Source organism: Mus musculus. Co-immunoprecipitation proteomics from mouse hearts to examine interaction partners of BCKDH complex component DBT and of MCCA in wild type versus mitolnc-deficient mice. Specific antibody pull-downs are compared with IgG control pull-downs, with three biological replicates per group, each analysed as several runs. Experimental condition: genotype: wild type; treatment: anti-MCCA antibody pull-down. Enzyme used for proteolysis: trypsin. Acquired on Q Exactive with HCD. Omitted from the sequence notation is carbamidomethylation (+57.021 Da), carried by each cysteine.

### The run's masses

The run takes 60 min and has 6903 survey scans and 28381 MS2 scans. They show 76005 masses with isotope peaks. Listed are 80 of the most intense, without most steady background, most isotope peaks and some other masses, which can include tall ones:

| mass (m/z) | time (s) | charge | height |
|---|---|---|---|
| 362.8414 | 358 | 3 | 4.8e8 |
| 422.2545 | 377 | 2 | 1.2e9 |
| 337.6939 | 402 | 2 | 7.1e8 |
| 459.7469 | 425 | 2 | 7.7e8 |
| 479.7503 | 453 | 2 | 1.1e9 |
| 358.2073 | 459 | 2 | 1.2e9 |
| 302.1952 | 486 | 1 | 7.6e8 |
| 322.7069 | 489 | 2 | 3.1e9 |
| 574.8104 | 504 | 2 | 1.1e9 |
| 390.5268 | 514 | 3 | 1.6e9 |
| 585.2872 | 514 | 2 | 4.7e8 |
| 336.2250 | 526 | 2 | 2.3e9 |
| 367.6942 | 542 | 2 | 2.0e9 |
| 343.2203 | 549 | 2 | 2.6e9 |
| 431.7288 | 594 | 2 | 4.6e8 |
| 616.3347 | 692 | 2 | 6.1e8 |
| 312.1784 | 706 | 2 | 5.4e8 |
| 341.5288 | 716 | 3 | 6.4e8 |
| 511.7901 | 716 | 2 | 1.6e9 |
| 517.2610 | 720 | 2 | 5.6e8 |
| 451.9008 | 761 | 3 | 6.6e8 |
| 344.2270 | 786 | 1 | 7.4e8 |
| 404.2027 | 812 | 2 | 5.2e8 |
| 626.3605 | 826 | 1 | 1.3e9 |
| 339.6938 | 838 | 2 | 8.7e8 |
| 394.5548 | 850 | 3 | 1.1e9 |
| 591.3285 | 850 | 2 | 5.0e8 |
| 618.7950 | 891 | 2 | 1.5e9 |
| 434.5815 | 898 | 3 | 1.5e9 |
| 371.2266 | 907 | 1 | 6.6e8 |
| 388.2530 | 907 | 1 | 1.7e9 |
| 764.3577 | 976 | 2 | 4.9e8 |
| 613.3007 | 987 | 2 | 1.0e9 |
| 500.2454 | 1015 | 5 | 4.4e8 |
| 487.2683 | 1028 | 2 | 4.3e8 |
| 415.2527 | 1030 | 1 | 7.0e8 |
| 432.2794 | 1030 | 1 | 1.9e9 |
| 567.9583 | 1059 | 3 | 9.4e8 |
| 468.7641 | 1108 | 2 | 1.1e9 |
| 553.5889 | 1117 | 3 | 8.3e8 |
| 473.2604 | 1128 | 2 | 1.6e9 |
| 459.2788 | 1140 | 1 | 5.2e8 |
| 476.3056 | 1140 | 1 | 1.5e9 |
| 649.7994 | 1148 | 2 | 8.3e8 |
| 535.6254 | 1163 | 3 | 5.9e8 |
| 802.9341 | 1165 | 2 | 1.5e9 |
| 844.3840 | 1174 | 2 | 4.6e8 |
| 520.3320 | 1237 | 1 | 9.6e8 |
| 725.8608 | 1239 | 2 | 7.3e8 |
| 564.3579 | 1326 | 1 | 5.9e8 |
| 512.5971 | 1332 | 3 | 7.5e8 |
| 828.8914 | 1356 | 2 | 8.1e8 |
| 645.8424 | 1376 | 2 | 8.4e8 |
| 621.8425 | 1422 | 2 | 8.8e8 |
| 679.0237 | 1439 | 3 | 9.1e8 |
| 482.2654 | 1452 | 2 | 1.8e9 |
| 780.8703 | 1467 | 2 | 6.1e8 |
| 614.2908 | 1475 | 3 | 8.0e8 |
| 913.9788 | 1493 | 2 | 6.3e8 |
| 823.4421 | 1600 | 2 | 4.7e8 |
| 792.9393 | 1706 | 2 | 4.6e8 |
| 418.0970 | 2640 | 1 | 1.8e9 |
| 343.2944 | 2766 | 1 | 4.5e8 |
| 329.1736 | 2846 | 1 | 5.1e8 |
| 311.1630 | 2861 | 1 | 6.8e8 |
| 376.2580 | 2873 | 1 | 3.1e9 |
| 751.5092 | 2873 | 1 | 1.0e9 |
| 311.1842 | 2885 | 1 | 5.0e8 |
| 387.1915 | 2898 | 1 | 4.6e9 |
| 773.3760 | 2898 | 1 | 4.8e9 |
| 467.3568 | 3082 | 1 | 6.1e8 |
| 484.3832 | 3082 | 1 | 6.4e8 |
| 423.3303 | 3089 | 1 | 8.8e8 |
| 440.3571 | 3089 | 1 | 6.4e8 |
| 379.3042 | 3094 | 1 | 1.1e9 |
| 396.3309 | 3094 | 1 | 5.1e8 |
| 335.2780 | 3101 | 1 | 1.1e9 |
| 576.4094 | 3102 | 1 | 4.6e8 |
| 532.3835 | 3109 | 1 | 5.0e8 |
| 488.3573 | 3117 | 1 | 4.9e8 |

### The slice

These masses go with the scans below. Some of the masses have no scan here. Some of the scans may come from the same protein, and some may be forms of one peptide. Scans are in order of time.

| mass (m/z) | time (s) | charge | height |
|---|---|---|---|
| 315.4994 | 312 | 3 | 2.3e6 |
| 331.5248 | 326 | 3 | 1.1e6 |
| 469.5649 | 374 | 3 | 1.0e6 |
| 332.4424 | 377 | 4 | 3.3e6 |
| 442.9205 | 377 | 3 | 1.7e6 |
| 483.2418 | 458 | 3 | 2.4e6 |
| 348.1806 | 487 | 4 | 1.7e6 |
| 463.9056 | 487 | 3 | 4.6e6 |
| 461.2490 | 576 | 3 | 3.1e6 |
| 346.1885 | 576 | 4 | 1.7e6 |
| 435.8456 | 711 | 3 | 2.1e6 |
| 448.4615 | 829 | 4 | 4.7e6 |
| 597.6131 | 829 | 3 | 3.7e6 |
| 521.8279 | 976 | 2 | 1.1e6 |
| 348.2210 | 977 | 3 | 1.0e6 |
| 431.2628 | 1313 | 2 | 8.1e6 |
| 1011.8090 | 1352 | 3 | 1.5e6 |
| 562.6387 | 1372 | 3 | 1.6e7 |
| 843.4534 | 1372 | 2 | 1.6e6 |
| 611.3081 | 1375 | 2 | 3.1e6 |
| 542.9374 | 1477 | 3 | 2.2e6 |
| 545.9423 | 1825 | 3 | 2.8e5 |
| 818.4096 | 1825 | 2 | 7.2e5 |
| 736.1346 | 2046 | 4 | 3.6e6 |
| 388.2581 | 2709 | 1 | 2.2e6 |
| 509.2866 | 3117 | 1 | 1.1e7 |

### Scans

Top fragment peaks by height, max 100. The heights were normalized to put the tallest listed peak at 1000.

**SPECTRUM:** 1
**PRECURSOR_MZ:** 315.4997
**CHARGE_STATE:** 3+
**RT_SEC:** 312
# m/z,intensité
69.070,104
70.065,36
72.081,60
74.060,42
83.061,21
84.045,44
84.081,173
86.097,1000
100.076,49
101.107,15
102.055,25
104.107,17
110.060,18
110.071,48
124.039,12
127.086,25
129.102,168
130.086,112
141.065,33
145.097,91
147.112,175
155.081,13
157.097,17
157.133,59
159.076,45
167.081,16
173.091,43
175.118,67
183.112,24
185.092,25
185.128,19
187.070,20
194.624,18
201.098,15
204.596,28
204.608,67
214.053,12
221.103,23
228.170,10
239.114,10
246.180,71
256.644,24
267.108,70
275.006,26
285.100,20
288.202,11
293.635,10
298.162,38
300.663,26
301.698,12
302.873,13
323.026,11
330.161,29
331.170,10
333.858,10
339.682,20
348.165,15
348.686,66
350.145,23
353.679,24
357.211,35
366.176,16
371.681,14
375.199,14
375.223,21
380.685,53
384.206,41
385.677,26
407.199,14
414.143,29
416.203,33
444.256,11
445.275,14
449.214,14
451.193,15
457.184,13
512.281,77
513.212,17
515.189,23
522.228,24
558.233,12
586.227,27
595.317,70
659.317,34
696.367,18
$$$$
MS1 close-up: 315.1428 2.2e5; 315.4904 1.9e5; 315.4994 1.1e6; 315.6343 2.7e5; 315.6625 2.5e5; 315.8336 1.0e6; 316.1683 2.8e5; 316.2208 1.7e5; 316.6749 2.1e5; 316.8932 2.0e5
Leading candidate: IATM[+15.9949]HEVK, very high
Source protein: Elongation factor G, mitochondrial (Gfm1, Q8K0D5)
Peak annotations:
86.097  imm L/I
147.112  y1
84.081  imm K-NH3
129.102  y1-H2O
130.086  y1-NH3
145.097  internal-AT-CO
512.281  y4
246.180  y2
595.317  y5-CH4SO
267.108  internal-HE
348.686  y6-CH4SO^2+
72.081  imm V
157.133  a2
380.685  y6^2+
110.071  imm H
84.045  imm E-H2O
173.091  internal-AT
74.060  y1^2+
384.206  y7-CH4SO^2+
298.162  y5-CH4SO^2+
357.211  y3-H2O
659.317  y5
416.203  y7^2+
414.143  internal-M[+15.9949]HE
330.161  y5^2+
102.055  imm E
256.644  y4^2+
515.189  internal-TM[+15.9949]HE
375.223  y3
285.100  internal-M[+15.9949]H
185.128  b2
696.367  y6-CH4SO
513.212  internal-M[+15.9949]HEV
366.176  internal-HEV
348.165  internal-HEV-H2O
101.107  imm K
371.681  y6-H2O^2+
407.199  y7-H2O^2+
457.184  internal-ATM[+15.9949]H
155.081  internal-AT-H2O
228.170  y2-H2O
239.114  internal-HE-CO

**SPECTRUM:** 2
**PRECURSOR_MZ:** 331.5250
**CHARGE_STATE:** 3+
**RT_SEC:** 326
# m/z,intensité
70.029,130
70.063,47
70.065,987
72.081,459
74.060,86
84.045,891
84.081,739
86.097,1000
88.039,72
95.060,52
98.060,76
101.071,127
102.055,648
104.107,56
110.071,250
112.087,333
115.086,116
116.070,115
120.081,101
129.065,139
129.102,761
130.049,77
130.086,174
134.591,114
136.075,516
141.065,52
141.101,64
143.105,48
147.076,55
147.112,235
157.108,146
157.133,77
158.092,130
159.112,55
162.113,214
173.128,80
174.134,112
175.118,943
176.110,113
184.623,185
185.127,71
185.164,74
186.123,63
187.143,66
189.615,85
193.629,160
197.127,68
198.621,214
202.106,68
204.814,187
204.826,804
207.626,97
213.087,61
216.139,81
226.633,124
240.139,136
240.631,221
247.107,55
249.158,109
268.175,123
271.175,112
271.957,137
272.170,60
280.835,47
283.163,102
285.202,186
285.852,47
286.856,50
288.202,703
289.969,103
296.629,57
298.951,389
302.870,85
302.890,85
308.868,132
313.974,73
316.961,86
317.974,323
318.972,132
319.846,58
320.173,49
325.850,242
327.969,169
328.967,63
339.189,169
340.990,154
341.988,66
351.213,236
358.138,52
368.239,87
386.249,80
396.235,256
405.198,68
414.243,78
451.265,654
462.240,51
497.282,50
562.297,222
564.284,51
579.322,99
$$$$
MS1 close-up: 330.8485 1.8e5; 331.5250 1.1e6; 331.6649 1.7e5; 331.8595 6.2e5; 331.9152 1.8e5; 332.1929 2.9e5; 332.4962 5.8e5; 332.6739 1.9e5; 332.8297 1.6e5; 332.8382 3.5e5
Leading candidate: RKEQYIR, high
Source protein: Nexilin (Nexn, A0A0G2JEX1)
Peak annotations:
86.097  imm L/I
175.118  y1
84.045  imm E-H2O
84.081  imm K-NH3
288.202  y2
451.265  y3
102.055  imm E
136.075  imm Y
112.087  imm R-NH3
396.235  b3-H2O
325.850  precursor-NH3^3+
562.297  y4-NH3
198.621  b3-H2O^2+
285.202  b2
157.108  y1-H2O
158.092  y1-NH3
101.071  imm Q
268.175  b2-NH3
134.591  b2-NH3^2+
271.175  y2-NH3
579.322  y4
207.626  b3^2+
386.249  a3
414.243  b3
143.105  b2^2+

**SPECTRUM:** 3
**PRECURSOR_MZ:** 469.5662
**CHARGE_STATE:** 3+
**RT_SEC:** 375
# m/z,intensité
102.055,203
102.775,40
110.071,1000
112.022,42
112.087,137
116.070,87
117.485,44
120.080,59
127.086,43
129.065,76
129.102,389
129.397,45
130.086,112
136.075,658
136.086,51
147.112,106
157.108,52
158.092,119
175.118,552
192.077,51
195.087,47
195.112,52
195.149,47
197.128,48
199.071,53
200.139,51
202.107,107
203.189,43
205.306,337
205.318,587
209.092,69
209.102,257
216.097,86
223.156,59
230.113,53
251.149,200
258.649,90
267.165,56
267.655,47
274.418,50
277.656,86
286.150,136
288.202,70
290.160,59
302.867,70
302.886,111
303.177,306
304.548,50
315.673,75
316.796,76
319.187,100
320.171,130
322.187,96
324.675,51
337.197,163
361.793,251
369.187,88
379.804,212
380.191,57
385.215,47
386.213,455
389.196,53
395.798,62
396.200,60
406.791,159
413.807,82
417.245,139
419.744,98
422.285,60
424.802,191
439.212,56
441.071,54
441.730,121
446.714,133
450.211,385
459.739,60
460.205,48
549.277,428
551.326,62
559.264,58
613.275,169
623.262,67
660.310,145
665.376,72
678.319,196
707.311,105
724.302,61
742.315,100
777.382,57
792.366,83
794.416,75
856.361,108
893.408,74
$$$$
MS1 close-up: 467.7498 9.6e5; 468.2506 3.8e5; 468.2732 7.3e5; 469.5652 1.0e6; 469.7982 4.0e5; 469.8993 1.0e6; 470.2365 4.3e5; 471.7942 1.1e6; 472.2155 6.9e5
Leading candidate: KAHLTNQ[+0.9840]YM[+15.9949]QR, high or KAHLTN[+0.9840]QYM[+15.9949]QR, very low
Source protein: Polyadenylate-binding protein (Pabpc4, Q6PHQ9)
Peak annotations for the leading candidate:
110.071  imm H
136.075  imm Y
175.118  y1
386.213  y3-CH4SO
549.277  y4-CH4SO
450.211  y3
303.177  y2
678.319  y5-CH4SO
613.275  y4
337.197  b3
112.087  imm R-NH3
286.150  y2-NH3
320.171  b3-NH3
158.092  y1-NH3
856.361  y6
319.187  b3-H2O
742.315  y5
322.187  internal-AHL
792.366  y6-CH4SO
794.416  b7
893.408  y7-CH4SO
665.376  b6
551.326  b5
777.382  b7-NH3
267.165  b5-H2O^2+
389.196  b7-NH3^2+
157.108  y1-H2O
324.675  b6-NH3^2+
200.139  b2
267.655  b5-NH3^2+

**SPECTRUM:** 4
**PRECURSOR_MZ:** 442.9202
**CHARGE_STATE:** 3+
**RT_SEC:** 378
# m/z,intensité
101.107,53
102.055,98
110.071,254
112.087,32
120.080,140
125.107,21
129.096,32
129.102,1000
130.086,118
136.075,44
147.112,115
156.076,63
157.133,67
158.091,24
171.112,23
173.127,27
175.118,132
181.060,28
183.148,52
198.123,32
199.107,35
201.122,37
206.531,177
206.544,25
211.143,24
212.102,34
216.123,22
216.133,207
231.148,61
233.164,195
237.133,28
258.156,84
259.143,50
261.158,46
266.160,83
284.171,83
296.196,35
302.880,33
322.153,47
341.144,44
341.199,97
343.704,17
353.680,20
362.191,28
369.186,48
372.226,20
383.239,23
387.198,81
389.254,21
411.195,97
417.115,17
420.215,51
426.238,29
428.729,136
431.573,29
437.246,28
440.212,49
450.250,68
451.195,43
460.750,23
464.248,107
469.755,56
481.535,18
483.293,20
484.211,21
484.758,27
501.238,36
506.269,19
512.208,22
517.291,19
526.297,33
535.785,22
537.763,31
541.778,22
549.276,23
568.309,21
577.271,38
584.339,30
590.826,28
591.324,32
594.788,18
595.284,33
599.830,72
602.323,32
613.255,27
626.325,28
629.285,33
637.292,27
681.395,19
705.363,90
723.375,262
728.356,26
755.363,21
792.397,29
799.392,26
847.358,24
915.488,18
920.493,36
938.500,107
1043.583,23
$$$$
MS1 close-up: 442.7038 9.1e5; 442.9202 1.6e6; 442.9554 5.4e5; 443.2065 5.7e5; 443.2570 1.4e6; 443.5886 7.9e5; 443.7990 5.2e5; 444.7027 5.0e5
Leading candidate: KFISKPNEVHK, very high
Source protein: Immunoglobulin heavy constant mu (Ighm, P01872)
Peak annotations:
129.102  y1-H2O
723.375  y6
110.071  imm H
120.080  imm F
130.086  y1-NH3
147.112  y1
938.500  y8
464.248  b8-NH3^2+
102.055  imm E
705.363  y6-H2O
258.156  b2-H2O
266.160  y2-H2O
284.171  y2
599.830  y10^2+
469.755  y8^2+
101.107  a1
259.143  b2-NH3
440.212  internal-PNEV
341.144  internal-PNE
577.271  internal-PNEVH
920.493  y8-H2O
526.297  y9^2+
591.324  b10^2+ 13C
426.238  y7^2+
437.246  precursor-NH3^3+
590.826  b10^2+
362.191  y6^2+
626.325  y5
383.239  y3
460.750  y8-H2O^2+
1043.583  b9
389.254  b3
353.680  y6-NH3^2+
372.226  b3-NH3
517.291  y9-H2O^2+

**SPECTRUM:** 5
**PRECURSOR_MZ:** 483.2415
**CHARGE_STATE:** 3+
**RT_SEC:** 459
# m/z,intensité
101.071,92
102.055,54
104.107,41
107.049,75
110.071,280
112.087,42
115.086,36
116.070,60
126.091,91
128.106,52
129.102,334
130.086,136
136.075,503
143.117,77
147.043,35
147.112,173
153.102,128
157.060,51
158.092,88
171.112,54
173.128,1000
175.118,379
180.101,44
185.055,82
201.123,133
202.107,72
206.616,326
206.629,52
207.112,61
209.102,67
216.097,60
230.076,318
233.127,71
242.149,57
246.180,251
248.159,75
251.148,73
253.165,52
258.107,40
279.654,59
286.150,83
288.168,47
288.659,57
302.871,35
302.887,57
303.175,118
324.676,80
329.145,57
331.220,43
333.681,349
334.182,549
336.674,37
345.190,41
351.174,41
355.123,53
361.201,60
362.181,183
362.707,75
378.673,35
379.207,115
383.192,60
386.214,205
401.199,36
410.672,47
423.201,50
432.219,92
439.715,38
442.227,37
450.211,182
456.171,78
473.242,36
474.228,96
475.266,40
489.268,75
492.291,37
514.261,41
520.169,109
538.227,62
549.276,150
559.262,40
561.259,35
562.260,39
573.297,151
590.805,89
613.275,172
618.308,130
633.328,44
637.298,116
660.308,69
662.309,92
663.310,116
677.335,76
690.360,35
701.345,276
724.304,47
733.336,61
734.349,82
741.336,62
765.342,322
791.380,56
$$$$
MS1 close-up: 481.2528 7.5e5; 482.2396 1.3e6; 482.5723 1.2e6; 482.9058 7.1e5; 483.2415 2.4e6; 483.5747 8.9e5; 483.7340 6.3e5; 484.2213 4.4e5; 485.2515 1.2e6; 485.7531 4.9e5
Against scan 3, this peptide measures about 41.03 Da heavier. The peaks in common include that scan's y1, y2, y3 and y4.
Leading candidate: [+42.0106]-KAHLTNQYM[+15.9949]QR, low
Source protein: Polyadenylate-binding protein (Pabpc4, Q6PHQ9), if the peptide is right
Peak annotations:
136.075  imm Y
175.118  y1
110.071  imm H
386.214  y3-CH4SO
362.181  b3-NH3
450.211  y3
613.275  y4
549.276  y4-CH4SO
303.175  y2
637.298  b10^2+
379.207  b3
101.071  imm Q
158.092  y1-NH3
286.150  y2-NH3
143.117  a1
677.335  y5-CH4SO
741.336  y5
288.659  b5-NH3^2+
242.149  b2
791.380  y6-CH4SO
171.112  b1
288.168  b5-H2O^2+
724.304  y5-NH3
112.087  imm R-NH3
345.190  b6-H2O^2+
475.266  b4-NH3
492.291  b4
690.360  b6-NH3

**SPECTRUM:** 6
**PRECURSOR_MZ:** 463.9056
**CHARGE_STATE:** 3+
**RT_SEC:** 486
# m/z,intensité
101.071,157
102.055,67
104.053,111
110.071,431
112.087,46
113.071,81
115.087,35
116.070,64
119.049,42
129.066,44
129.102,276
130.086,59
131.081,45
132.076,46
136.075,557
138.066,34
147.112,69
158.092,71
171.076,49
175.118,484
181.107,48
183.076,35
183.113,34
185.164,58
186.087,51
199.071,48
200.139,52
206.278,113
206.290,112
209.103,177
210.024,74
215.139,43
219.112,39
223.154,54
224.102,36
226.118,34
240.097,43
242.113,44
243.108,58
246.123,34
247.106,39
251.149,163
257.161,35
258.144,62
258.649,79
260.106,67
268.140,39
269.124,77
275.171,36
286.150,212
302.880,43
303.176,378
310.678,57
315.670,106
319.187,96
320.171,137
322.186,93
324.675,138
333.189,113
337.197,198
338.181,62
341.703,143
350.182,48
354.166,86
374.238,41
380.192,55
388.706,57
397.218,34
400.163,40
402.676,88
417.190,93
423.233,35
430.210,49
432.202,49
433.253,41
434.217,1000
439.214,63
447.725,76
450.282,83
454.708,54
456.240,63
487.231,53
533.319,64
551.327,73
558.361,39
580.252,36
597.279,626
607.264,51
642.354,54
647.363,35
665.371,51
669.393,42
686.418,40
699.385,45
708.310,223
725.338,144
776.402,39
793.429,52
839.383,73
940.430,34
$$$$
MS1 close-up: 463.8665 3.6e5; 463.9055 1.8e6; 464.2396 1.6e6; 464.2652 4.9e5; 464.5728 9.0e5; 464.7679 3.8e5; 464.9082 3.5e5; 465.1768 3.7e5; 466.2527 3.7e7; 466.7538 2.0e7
Compared with scan 3, the neutral mass is about 16.98 Da lighter. Shared peaks include that scan's b2, b3, b5, b6, y1 and y2. Shifted by that mass: that scan's y5 to 725.338, y6 to 839.383.
Leading candidate: KAHLTNQYMQR, very high
Source protein: Polyadenylate-binding protein (Pabpc4, Q6PHQ9)
Peak annotations:
434.217  y3
597.279  y4
136.075  imm Y
175.118  y1
110.071  imm H
303.176  y2
708.310  y5-NH3
286.150  y2-NH3
337.197  b3
209.103  internal-AH
251.149  internal-HL
101.071  imm Q
725.338  y5
324.675  b6-NH3^2+
320.171  b3-NH3
333.189  b6^2+
104.053  imm M
319.187  b3-H2O
322.186  internal-AHL
417.190  y3-NH3
450.282  b4
551.327  b5
839.383  y6
158.092  y1-NH3
260.106  internal-MQ
533.319  b5-H2O
243.108  internal-NQ
388.706  b7-NH3^2+
223.154  internal-HL-CO
793.429  b7
200.139  b2
665.371  b6
181.107  internal-AH-CO
112.087  imm R-NH3
215.139  internal-LT
433.253  b4-NH3
776.402  b7-NH3
580.252  y4-NH3
647.363  b6-H2O
423.233  internal-AHLT
183.113  b2-NH3
940.430  y7
397.218  b7^2+

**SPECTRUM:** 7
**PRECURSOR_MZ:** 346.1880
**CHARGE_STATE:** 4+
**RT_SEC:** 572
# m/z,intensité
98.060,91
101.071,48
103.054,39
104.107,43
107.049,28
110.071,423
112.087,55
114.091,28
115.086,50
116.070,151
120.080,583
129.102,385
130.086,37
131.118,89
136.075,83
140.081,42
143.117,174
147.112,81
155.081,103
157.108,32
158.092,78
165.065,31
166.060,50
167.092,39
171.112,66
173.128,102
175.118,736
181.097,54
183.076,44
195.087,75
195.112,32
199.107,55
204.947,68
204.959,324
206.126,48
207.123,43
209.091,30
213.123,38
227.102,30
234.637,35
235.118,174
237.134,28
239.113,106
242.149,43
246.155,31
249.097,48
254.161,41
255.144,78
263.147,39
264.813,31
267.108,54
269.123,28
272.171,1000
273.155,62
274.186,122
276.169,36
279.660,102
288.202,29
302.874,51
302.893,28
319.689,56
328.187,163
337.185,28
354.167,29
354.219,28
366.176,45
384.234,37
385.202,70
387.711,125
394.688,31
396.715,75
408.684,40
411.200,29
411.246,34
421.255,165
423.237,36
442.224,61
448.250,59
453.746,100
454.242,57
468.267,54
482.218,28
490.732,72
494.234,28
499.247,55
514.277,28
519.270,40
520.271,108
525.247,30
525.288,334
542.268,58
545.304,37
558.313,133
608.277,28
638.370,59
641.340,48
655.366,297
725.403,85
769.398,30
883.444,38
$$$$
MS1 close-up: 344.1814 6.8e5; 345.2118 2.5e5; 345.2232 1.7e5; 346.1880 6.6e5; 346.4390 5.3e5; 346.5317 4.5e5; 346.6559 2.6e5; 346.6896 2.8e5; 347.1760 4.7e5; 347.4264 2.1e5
Leading candidate: FKEHVQNNLPR, very high
Source protein: Pre-mRNA-processing factor 39 (Prpf39, Q8K2Z2)
Peak annotations:
272.171  y2
175.118  y1
120.080  imm F
110.071  imm H
158.092  y1-NH3
255.144  y2-NH3
490.732  b8-NH3^2+
385.202  b6^2+
442.224  b7^2+
542.268  b4
499.247  b8^2+
112.087  imm R-NH3
101.071  imm Q
641.340  b5
366.176  internal-EHV
254.161  y2-H2O
883.444  b7
276.169  b2
157.108  y1-H2O
525.247  b4-NH3
769.398  b6
514.277  a4
494.234  internal-EHVQ

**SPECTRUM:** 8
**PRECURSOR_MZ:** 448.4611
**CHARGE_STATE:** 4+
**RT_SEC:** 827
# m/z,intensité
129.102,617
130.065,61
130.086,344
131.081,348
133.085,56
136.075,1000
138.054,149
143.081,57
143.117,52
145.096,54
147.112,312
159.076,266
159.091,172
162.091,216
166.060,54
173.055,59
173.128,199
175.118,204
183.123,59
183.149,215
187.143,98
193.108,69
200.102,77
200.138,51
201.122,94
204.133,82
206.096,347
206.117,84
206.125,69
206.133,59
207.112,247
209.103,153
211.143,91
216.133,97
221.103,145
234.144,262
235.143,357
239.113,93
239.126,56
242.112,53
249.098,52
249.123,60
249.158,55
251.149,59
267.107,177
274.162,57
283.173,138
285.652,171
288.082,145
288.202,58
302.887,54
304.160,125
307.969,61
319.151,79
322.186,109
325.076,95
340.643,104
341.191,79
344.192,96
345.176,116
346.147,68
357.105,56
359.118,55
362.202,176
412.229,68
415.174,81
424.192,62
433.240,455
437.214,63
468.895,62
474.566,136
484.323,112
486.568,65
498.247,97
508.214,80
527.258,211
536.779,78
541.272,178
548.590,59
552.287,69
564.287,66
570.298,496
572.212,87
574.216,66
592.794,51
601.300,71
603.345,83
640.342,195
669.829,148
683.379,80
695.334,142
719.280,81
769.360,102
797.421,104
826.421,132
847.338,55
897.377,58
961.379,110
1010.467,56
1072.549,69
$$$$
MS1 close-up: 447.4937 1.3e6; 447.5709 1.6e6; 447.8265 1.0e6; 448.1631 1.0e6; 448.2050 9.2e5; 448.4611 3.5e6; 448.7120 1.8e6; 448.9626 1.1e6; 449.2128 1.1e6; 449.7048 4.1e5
Leading candidate: FSAM[+15.9949]HEFQNLHAQSK, very high
Source protein: Glycogen [starch] synthase, muscle (Gys1, Q9Z1E4)
Peak annotations:
129.102  y1-H2O
570.298  y5
433.240  y4
130.086  y1-NH3
147.112  y1
234.144  y2
207.112  a2
362.202  y3
285.652  y5^2+
669.829  y11^2+
345.176  y3-NH3
322.186  internal-LHA
797.421  y7
216.133  y2-H2O
344.192  y3-H2O
719.280  b6
683.379  y6
536.779  y9^2+
601.300  y10^2+
552.287  y5-H2O
1072.549  y9
424.192  internal-HAQS
548.590  y14^3+

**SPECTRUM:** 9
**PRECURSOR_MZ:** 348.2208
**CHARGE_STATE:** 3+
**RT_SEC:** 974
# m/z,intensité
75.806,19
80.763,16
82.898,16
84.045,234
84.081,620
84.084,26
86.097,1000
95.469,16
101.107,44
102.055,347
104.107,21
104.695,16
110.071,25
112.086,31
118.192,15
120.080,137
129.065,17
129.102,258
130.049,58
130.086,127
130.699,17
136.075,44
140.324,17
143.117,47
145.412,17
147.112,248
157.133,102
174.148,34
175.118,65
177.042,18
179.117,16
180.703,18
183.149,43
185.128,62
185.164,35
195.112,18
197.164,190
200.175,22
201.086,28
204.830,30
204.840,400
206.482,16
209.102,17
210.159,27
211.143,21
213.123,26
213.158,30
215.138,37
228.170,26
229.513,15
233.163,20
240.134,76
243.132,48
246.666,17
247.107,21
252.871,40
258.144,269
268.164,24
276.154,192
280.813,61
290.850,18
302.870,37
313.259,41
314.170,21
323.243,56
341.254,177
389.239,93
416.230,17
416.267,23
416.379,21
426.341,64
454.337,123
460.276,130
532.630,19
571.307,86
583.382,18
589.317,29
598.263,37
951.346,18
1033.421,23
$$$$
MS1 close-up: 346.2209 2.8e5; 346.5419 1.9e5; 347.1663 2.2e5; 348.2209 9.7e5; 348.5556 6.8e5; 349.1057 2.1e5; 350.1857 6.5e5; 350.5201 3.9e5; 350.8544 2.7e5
Leading candidate: KVLLEAIEK, very high
Source protein: Pre-mRNA-processing factor 39 (Prpf39, Q8K2Z2)
Peak annotations:
86.097  imm L/I
84.081  imm K-NH3
102.055  imm E
258.144  y2-H2O
129.102  y1-H2O
147.112  y1
84.045  imm E-H2O
276.154  y2
341.254  b3
460.276  y4
130.086  y1-NH3
454.337  b4
157.133  internal-AI-CO
389.239  y3
571.307  y5-H2O
426.341  a4
185.128  internal-AI
323.243  b3-H2O
243.132  internal-LE
101.107  a1
313.259  a3
215.138  internal-LE-CO
185.164  internal-VL-CO
213.158  internal-VL
589.317  y5
201.086  internal-EA
210.159  b2-H2O
228.170  b2
200.175  a2
211.143  b2-NH3
314.170  internal-LEA
583.382  b5

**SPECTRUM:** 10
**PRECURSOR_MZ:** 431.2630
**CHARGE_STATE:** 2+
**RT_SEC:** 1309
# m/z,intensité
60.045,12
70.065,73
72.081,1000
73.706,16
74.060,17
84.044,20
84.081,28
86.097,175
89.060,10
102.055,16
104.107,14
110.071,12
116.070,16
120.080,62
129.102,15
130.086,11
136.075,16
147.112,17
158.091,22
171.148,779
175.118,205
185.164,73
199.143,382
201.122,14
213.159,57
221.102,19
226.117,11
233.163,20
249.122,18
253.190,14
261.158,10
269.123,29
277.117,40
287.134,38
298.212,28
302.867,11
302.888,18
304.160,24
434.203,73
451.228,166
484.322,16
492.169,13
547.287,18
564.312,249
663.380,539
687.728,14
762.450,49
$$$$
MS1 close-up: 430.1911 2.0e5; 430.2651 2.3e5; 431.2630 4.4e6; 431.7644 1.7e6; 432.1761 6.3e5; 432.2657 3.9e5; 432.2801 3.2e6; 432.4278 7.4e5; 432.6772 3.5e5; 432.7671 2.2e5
Leading candidate: VVVLFER, very high
Source protein: Pre-mRNA-processing factor 39 (Prpf39, Q8K2Z2)
Peak annotations:
72.081  imm V
171.148  a2
663.380  y5
199.143  b2
564.312  y4
175.118  y1
86.097  imm L/I
451.228  y3
434.203  y3-NH3
185.164  internal-VL-CO
120.080  imm F
213.159  internal-VL
762.450  y6
277.117  internal-FE
287.134  y2-NH3
298.212  b3
304.160  y2
158.091  y1-NH3
84.044  imm E-H2O
233.163  internal-LF-CO
249.122  internal-FE-CO
547.287  y4-NH3
102.055  imm E
261.158  internal-LF

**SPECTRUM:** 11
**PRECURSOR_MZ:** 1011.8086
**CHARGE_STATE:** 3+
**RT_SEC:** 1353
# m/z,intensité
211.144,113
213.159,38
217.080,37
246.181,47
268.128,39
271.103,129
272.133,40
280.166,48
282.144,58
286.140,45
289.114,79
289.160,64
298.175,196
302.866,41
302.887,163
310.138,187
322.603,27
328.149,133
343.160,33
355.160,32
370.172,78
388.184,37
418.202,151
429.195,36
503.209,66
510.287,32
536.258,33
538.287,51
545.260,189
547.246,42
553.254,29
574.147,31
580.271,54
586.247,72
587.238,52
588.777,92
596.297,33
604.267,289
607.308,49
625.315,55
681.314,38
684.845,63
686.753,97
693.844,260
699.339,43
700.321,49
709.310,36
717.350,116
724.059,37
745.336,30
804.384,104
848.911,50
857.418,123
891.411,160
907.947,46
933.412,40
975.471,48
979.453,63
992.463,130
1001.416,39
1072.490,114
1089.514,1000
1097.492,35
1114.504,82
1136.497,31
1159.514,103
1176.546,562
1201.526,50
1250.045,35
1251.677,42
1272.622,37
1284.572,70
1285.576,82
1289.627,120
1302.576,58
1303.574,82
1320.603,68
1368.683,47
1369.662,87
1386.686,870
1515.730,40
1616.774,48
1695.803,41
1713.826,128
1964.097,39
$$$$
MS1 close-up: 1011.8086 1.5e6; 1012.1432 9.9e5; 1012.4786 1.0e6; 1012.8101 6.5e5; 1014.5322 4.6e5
Leading candidate: SNSVDTGPSSSLSTPTEPLSPTSSLGEERN, very high
Source protein: Glycogen [starch] synthase, muscle (Gys1, Q9Z1E4)
Peak annotations:
1089.514  y10
1386.686  y13
1176.546  y11
693.844  y13^2+
298.175  internal-PLS
545.260  y10^2+
310.138  internal-PTE-H2O
891.411  y8
418.202  y3
328.149  internal-PTE
992.463  y9
271.103  b3-H2O
1713.826  y16
857.418  y16^2+
1289.627  y12
717.350  y6
1072.490  y10-NH3
211.144  internal-PL
804.384  y7
1159.514  y11-NH3
588.777  y11^2+
1369.662  y13-NH3
1114.504  b12-H2O
1303.574  b14-NH3
289.114  b3
370.172  b4-H2O
586.247  b6-H2O
1320.603  b14
503.209  b5
289.160  y2
684.845  y13-H2O^2+
1302.576  b14-H2O
625.315  internal-PTEPLS
580.271  y11-NH3^2+
587.238  b6-NH3
538.287  internal-PTEPL
848.911  y16-NH3^2+
1201.526  b13-H2O
700.321  y6-NH3
1616.774  y15
280.166  internal-PLS-H2O
1368.683  y13-H2O
907.947  y17^2+
286.140  internal-STP
699.339  y6-H2O
547.246  y4
1695.803  y16-H2O
1515.730  y14
272.133  y2-NH3
1001.416  b11-H2O
268.128  internal-STP-H2O
217.080  internal-DT
388.184  b4
429.195  internal-TPTE
343.160  internal-TGPS
536.258  y10-H2O^2+

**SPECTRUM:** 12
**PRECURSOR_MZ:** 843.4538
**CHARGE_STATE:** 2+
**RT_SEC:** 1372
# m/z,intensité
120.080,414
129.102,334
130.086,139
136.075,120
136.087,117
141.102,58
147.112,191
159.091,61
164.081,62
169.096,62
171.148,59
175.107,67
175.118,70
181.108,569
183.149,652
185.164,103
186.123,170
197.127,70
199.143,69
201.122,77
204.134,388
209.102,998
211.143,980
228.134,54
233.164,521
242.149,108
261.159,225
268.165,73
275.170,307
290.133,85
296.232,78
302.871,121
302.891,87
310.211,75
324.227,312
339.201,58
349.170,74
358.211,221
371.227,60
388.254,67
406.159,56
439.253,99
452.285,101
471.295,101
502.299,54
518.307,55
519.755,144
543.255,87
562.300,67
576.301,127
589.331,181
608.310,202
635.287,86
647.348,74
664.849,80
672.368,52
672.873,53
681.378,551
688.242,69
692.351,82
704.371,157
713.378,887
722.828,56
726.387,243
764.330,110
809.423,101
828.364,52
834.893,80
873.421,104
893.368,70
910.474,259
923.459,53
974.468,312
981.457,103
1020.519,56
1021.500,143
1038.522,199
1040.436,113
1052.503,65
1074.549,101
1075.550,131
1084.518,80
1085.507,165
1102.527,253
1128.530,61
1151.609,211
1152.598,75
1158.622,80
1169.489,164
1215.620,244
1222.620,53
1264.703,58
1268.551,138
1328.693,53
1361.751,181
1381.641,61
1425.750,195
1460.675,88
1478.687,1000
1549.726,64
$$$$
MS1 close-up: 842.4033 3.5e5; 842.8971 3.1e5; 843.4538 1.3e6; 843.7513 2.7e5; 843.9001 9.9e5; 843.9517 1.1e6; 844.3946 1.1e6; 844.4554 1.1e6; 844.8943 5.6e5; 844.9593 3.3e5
Leading candidate: LFPLIQTM[+15.9949]HSNLAGK, very high
Source protein: Polyadenylate-binding protein (Pabpc4, Q6PHQ9)
Peak annotations:
713.378  y13^2+
681.378  y13-CH4SO^2+
233.164  a2
120.080  imm F
204.134  y2
129.102  y1-H2O
974.468  y9
324.227  internal-PLI
275.170  y3
910.474  y9-CH4SO
1102.527  y10
1215.620  y11
726.387  y7
261.159  b2
358.211  b3
1151.609  y11-CH4SO
608.310  y11^2+
1425.750  y13
147.112  y1
589.331  y6
1361.751  y13-CH4SO
186.123  y2-H2O
1085.507  y10-NH3
704.371  y13-H2O^2+
130.086  y1-NH3
242.149  internal-LAG
873.421  y8
809.423  y8-CH4SO
452.285  internal-PLIQ
471.295  b4
543.255  y10-NH3^2+
664.849  y12^2+
1084.518  y10-H2O
388.254  y4
371.227  y4-NH3
1264.703  y12-CH4SO
502.299  y5
1328.693  y12

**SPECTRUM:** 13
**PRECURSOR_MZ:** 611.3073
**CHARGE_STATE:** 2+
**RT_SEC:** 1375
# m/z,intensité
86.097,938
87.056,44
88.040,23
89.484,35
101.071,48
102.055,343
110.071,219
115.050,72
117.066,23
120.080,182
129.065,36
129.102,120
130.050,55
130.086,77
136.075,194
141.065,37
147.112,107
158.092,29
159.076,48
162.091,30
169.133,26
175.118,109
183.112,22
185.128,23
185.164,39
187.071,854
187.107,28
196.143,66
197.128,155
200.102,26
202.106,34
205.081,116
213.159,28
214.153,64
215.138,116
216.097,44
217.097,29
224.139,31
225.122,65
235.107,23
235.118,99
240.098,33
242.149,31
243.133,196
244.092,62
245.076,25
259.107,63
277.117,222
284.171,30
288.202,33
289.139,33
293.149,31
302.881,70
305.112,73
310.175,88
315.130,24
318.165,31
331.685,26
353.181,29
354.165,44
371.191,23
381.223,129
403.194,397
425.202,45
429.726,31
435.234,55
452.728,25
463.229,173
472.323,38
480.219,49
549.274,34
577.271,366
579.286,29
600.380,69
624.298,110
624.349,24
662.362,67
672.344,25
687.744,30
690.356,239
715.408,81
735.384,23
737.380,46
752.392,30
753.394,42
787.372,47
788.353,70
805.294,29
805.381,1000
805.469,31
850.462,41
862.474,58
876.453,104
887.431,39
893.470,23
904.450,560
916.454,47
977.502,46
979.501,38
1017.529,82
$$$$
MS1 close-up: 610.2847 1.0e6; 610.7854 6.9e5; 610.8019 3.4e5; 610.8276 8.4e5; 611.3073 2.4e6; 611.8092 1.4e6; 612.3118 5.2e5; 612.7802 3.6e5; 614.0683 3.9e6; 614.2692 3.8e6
Leading candidate: LGEYNIDVLEG, high
Source protein: Anionic trypsin (Q29463, Bos taurus), a common contaminant
Peak annotations:
805.381  b7
86.097  imm L/I
187.071  y2-H2O
904.450  b8
577.271  b5
102.055  imm E
690.356  b6
136.075  imm Y
463.229  b4
205.081  y2
876.453  a8
1017.529  b9
788.353  b7-NH3
787.372  b7-H2O
87.056  imm N
887.431  b8-NH3
549.274  a5
318.165  y3
672.344  b6-H2O
88.040  imm D

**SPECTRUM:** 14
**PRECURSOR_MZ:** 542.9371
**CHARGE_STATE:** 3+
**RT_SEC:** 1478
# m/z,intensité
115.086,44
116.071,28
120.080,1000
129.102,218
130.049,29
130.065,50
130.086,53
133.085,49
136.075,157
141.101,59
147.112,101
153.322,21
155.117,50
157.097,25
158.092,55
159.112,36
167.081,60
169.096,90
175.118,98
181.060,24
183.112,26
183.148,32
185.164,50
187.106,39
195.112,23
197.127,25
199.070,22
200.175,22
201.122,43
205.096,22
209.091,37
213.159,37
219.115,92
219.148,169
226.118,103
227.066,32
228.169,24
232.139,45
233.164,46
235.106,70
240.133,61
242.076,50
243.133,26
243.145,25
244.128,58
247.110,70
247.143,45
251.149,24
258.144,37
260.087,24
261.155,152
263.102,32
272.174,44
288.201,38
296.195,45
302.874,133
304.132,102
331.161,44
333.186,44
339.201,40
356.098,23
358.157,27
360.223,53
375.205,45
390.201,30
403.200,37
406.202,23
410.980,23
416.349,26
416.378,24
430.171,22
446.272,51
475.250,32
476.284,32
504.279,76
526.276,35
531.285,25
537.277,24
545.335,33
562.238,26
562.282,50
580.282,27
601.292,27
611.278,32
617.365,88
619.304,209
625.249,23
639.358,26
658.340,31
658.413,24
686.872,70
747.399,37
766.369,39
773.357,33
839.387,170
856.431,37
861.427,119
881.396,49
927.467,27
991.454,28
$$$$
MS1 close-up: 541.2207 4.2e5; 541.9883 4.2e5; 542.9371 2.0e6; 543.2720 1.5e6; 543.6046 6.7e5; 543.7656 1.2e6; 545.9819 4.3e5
Leading candidate: KVEFLEDFGSDVNK, very high
Source protein: Pre-mRNA-processing factor 39 (Prpf39, Q8K2Z2)
Peak annotations:
120.080  imm F
129.102  y1-H2O
619.304  y6
261.155  y2
861.427  b7
147.112  y1
617.365  b5
504.279  b4
244.128  y2-NH3
360.223  y3
130.086  y1-NH3
242.076  internal-GSD-H2O
562.282  y5
881.396  y8
339.201  b3-H2O
766.369  y7
476.284  a4
475.250  y4
390.201  internal-EFL
358.157  internal-LED
601.292  y6-H2O
243.145  y2-H2O
260.087  internal-GSD
228.169  b2
200.175  a2

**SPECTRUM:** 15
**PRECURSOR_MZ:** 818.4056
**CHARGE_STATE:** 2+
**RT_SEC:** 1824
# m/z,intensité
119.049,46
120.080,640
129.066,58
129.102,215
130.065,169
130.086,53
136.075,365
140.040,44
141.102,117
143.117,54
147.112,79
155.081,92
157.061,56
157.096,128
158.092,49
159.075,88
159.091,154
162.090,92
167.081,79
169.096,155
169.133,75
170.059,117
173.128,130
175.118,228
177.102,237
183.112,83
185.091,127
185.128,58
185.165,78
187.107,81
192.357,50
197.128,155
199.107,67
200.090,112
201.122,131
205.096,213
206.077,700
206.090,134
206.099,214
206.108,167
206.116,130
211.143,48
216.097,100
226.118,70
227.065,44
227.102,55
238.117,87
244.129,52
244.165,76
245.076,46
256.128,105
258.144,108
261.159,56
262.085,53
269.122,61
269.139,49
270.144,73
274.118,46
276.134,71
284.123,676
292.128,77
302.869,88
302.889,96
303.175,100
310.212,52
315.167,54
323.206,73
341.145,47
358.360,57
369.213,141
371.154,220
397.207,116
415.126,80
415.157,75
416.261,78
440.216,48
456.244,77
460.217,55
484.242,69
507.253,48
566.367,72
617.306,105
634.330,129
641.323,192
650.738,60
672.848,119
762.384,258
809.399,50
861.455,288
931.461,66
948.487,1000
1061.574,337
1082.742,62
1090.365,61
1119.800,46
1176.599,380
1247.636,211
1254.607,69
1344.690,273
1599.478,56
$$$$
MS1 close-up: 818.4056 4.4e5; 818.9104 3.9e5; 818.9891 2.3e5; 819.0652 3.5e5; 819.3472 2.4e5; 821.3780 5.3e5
Leading candidate: GFSPADISVQW[+31.9898]LQR, high
Source protein: Immunoglobulin heavy constant mu (Ighm, P01872)
Peak annotations:
948.487  y7
284.123  internal-PAD
120.080  imm F
1176.599  y9
1061.574  y8
861.455  y6
1344.690  y11
762.384  y5
177.102  a2
175.118  y1
371.154  internal-SPAD
205.096  b2
1247.636  y10
159.091  imm W
634.330  y4
672.848  y11^2+
397.207  internal-PADI
256.128  internal-SPA
617.306  y4-NH3
303.175  y2
238.117  internal-SPA-H2O
416.261  y3
292.128  b3
484.242  internal-PADIS
931.461  y7-NH3
460.217  b5
315.167  internal-SVQ
809.399  precursor-H2O^2+
158.092  y1-NH3
274.118  b3-H2O

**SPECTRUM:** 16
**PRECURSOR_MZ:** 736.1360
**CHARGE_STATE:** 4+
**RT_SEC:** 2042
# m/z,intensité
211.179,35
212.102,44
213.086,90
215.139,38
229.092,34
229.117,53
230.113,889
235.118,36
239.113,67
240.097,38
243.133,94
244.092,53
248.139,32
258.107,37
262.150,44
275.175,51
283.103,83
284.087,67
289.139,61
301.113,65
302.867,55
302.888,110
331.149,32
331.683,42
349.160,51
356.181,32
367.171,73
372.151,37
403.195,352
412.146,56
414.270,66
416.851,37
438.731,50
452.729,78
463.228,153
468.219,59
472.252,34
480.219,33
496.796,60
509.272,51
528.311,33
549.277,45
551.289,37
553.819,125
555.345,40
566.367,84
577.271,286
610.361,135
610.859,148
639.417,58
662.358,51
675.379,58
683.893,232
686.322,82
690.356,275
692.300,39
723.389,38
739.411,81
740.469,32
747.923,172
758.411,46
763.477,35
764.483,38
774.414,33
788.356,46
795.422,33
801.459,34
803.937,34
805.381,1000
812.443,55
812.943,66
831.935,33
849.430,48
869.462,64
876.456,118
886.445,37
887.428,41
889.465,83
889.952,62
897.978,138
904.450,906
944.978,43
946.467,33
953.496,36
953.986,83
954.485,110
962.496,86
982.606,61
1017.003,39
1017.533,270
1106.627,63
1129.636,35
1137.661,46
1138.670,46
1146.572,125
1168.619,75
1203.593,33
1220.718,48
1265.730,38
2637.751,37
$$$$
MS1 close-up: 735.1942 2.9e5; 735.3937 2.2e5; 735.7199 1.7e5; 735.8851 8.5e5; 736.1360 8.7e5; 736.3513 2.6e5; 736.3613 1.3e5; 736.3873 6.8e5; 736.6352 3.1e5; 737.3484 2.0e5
Relative to scan 13, the neutral mass is about 1719.91 Da heavier. The peaks in common include scan 13's b4, b5, b6, b7, b8 and b9.
Leading candidate: LGEYNIDVLEGGEQFIDASKIIRHPK, high
Source protein: Anionic trypsin (Q29463, Bos taurus), a common contaminant
Peak annotations:
805.381  b7
904.450  b8
577.271  b5
690.356  b6
1017.533  b9
463.228  b4
1146.572  b10
876.456  a8
954.485  y17-NH3^2+
662.358  a6
788.356  b7-NH3
887.428  b8-NH3
886.445  b8-H2O
1203.593  b11

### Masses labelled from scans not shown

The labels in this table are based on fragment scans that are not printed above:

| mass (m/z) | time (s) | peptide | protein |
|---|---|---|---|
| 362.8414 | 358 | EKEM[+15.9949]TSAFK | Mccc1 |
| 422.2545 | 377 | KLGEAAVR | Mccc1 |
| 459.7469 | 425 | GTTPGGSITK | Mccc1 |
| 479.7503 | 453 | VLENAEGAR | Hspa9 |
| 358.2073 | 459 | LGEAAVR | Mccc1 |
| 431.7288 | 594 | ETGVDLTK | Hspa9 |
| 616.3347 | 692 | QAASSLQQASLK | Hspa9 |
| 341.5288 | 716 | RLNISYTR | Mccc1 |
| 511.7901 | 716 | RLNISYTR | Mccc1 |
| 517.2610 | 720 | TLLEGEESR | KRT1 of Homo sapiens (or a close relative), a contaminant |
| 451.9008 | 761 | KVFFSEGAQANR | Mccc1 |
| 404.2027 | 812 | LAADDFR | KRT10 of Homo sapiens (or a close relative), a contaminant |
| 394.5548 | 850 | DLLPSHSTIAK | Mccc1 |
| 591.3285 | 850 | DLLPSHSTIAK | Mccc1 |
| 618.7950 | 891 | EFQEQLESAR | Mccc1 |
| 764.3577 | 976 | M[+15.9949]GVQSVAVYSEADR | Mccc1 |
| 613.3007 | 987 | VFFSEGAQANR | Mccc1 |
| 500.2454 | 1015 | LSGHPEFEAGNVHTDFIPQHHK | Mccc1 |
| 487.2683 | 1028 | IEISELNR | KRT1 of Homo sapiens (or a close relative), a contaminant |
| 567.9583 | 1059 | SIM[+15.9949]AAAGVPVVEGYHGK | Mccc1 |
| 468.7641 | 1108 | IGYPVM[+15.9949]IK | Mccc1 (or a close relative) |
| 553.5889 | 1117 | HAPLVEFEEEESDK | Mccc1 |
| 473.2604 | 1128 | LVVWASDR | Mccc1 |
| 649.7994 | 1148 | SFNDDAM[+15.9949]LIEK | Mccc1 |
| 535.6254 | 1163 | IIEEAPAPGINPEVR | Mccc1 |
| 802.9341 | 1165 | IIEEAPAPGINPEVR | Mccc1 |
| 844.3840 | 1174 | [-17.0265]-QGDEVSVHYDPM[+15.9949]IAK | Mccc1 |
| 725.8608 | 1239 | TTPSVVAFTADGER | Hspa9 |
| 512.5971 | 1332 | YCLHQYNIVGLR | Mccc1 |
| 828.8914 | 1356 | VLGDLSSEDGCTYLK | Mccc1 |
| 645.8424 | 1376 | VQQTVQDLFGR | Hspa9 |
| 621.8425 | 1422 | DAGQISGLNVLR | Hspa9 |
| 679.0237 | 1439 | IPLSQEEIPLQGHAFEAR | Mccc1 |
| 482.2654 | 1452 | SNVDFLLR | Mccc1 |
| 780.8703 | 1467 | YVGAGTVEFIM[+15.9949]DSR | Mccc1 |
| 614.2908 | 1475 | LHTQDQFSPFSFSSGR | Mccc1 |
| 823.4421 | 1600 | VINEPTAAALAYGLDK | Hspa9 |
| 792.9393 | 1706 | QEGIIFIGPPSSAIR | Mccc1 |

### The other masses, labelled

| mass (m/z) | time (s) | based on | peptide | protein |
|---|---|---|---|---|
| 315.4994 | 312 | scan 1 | IATM[+15.9949]HEVK | Gfm1 |
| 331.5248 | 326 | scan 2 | RKEQYIR | Nexn |
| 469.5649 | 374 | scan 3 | KAHLTNQ[+0.9840]YM[+15.9949]QR (site uncertain) | Pabpc4 |
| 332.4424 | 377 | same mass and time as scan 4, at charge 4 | KFISKPNEVHK | Ighm |
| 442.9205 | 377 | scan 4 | KFISKPNEVHK | Ighm |
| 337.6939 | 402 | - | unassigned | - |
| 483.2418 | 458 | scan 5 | [+42.0106]-KAHLTNQYM[+15.9949]QR (uncertain) | Pabpc4, if the peptide is right |
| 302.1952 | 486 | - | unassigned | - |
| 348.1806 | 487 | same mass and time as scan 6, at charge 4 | KAHLTNQYMQR | Pabpc4 |
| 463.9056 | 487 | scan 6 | KAHLTNQYMQR | Pabpc4 |
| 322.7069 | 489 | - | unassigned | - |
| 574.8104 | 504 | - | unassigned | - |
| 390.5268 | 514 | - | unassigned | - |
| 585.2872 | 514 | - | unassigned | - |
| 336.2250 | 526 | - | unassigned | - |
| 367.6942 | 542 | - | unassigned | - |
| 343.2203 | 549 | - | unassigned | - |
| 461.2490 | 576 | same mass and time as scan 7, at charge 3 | FKEHVQNNLPR | Prpf39 |
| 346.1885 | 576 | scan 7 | FKEHVQNNLPR | Prpf39 |
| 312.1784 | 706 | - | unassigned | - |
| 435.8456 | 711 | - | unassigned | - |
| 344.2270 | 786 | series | likely an ethoxylated polymer, one of a series 44.026 Da apart in neutral mass | - |
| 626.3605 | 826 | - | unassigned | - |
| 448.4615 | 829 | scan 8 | FSAM[+15.9949]HEFQNLHAQSK | Gys1 |
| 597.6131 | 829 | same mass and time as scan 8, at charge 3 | FSAM[+15.9949]HEFQNLHAQSK | Gys1 |
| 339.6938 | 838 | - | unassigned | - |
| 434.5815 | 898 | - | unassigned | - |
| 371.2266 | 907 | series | likely an ethoxylated polymer, one of a series 44.026 Da apart in neutral mass | - |
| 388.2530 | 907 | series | likely an ethoxylated polymer, one of a series 44.026 Da apart in neutral mass | - |
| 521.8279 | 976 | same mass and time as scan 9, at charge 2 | KVLLEAIEK | Prpf39 |
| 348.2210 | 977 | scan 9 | KVLLEAIEK | Prpf39 |
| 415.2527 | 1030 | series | likely an ethoxylated polymer, one of a series 44.026 Da apart in neutral mass | - |
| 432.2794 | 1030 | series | likely an ethoxylated polymer, one of a series 44.026 Da apart in neutral mass | - |
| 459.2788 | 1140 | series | likely an ethoxylated polymer, one of a series 44.026 Da apart in neutral mass | - |
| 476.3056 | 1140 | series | likely an ethoxylated polymer, one of a series 44.026 Da apart in neutral mass | - |
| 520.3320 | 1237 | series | likely an ethoxylated polymer, one of a series 44.026 Da apart in neutral mass | - |
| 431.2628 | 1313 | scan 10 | VVVLFER | Prpf39 |
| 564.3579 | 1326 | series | likely an ethoxylated polymer, one of a series 44.026 Da apart in neutral mass | - |
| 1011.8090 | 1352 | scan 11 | SNSVDTGPSSSLSTPTEPLSPTSSLGEERN | Gys1 |
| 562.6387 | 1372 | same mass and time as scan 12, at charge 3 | LFPLIQTM[+15.9949]HSNLAGK | Pabpc4 |
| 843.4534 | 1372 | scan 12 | LFPLIQTM[+15.9949]HSNLAGK | Pabpc4 |
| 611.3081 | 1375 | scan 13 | LGEYNIDVLEG | Anionic trypsin (Q29463) of Bos taurus, a contaminant |
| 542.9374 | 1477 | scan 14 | KVEFLEDFGSDVNK | Prpf39 |
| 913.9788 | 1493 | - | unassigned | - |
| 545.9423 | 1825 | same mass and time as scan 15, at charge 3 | GFSPADISVQW[+31.9898]LQR | Ighm |
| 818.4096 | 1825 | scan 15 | GFSPADISVQW[+31.9898]LQR | Ighm |
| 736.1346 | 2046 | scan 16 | LGEYNIDVLEGGEQFIDASKIIRHPK | Anionic trypsin (Q29463) of Bos taurus, a contaminant |
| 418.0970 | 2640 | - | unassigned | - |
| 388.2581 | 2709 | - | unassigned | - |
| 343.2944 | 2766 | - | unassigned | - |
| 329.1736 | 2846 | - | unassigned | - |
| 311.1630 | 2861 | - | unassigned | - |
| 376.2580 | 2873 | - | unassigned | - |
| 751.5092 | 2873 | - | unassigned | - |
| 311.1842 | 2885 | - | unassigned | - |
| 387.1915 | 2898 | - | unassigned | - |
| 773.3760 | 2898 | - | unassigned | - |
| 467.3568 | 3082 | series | likely an ethoxylated polymer, one of a series 44.026 Da apart in neutral mass | - |
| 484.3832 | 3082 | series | likely an ethoxylated polymer, one of a series 44.026 Da apart in neutral mass | - |
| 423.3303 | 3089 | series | likely an ethoxylated polymer, one of a series 44.026 Da apart in neutral mass | - |
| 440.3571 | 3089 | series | likely an ethoxylated polymer, one of a series 44.026 Da apart in neutral mass | - |
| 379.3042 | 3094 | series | likely an ethoxylated polymer, one of a series 44.026 Da apart in neutral mass | - |
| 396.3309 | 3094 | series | likely an ethoxylated polymer, one of a series 44.026 Da apart in neutral mass | - |
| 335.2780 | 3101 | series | likely an ethoxylated polymer, one of a series 44.026 Da apart in neutral mass | - |
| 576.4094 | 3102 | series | likely an ethoxylated polymer, one of a series 44.026 Da apart in neutral mass | - |
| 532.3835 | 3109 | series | likely an ethoxylated polymer, one of a series 44.026 Da apart in neutral mass | - |
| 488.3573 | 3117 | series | likely an ethoxylated polymer, one of a series 44.026 Da apart in neutral mass | - |
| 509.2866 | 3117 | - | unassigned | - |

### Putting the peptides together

- Scans 3, 6 and 12: 2 peptides of Polyadenylate-binding protein (Pabpc4, Q6PHQ9). These scans cover residues 375-385 and 591-605 of its 660 residues. Scan 5 may belong here too.
- Scans 4 and 15: 2 peptides of Immunoglobulin heavy constant mu (Ighm, P01872). These scans cover residues 317-327 and 356-369 of its 454 residues.
- Scans 7, 9, 10 and 14: 4 peptides of Pre-mRNA-processing factor 39 (Prpf39, Q8K2Z2). These scans cover residues 245-255, 370-376, 512-520 and 571-584 of its 665 residues.
- Scans 8 and 11: 2 peptides of Glycogen [starch] synthase, muscle (Gys1, Q9Z1E4). These scans cover residues 287-301 and 709-738 of its 738 residues.
- Scans 13 and 16: 2 peptides of Anionic trypsin (Q29463, Bos taurus), a common contaminant. These scans cover residues 73-98 of its 247 residues.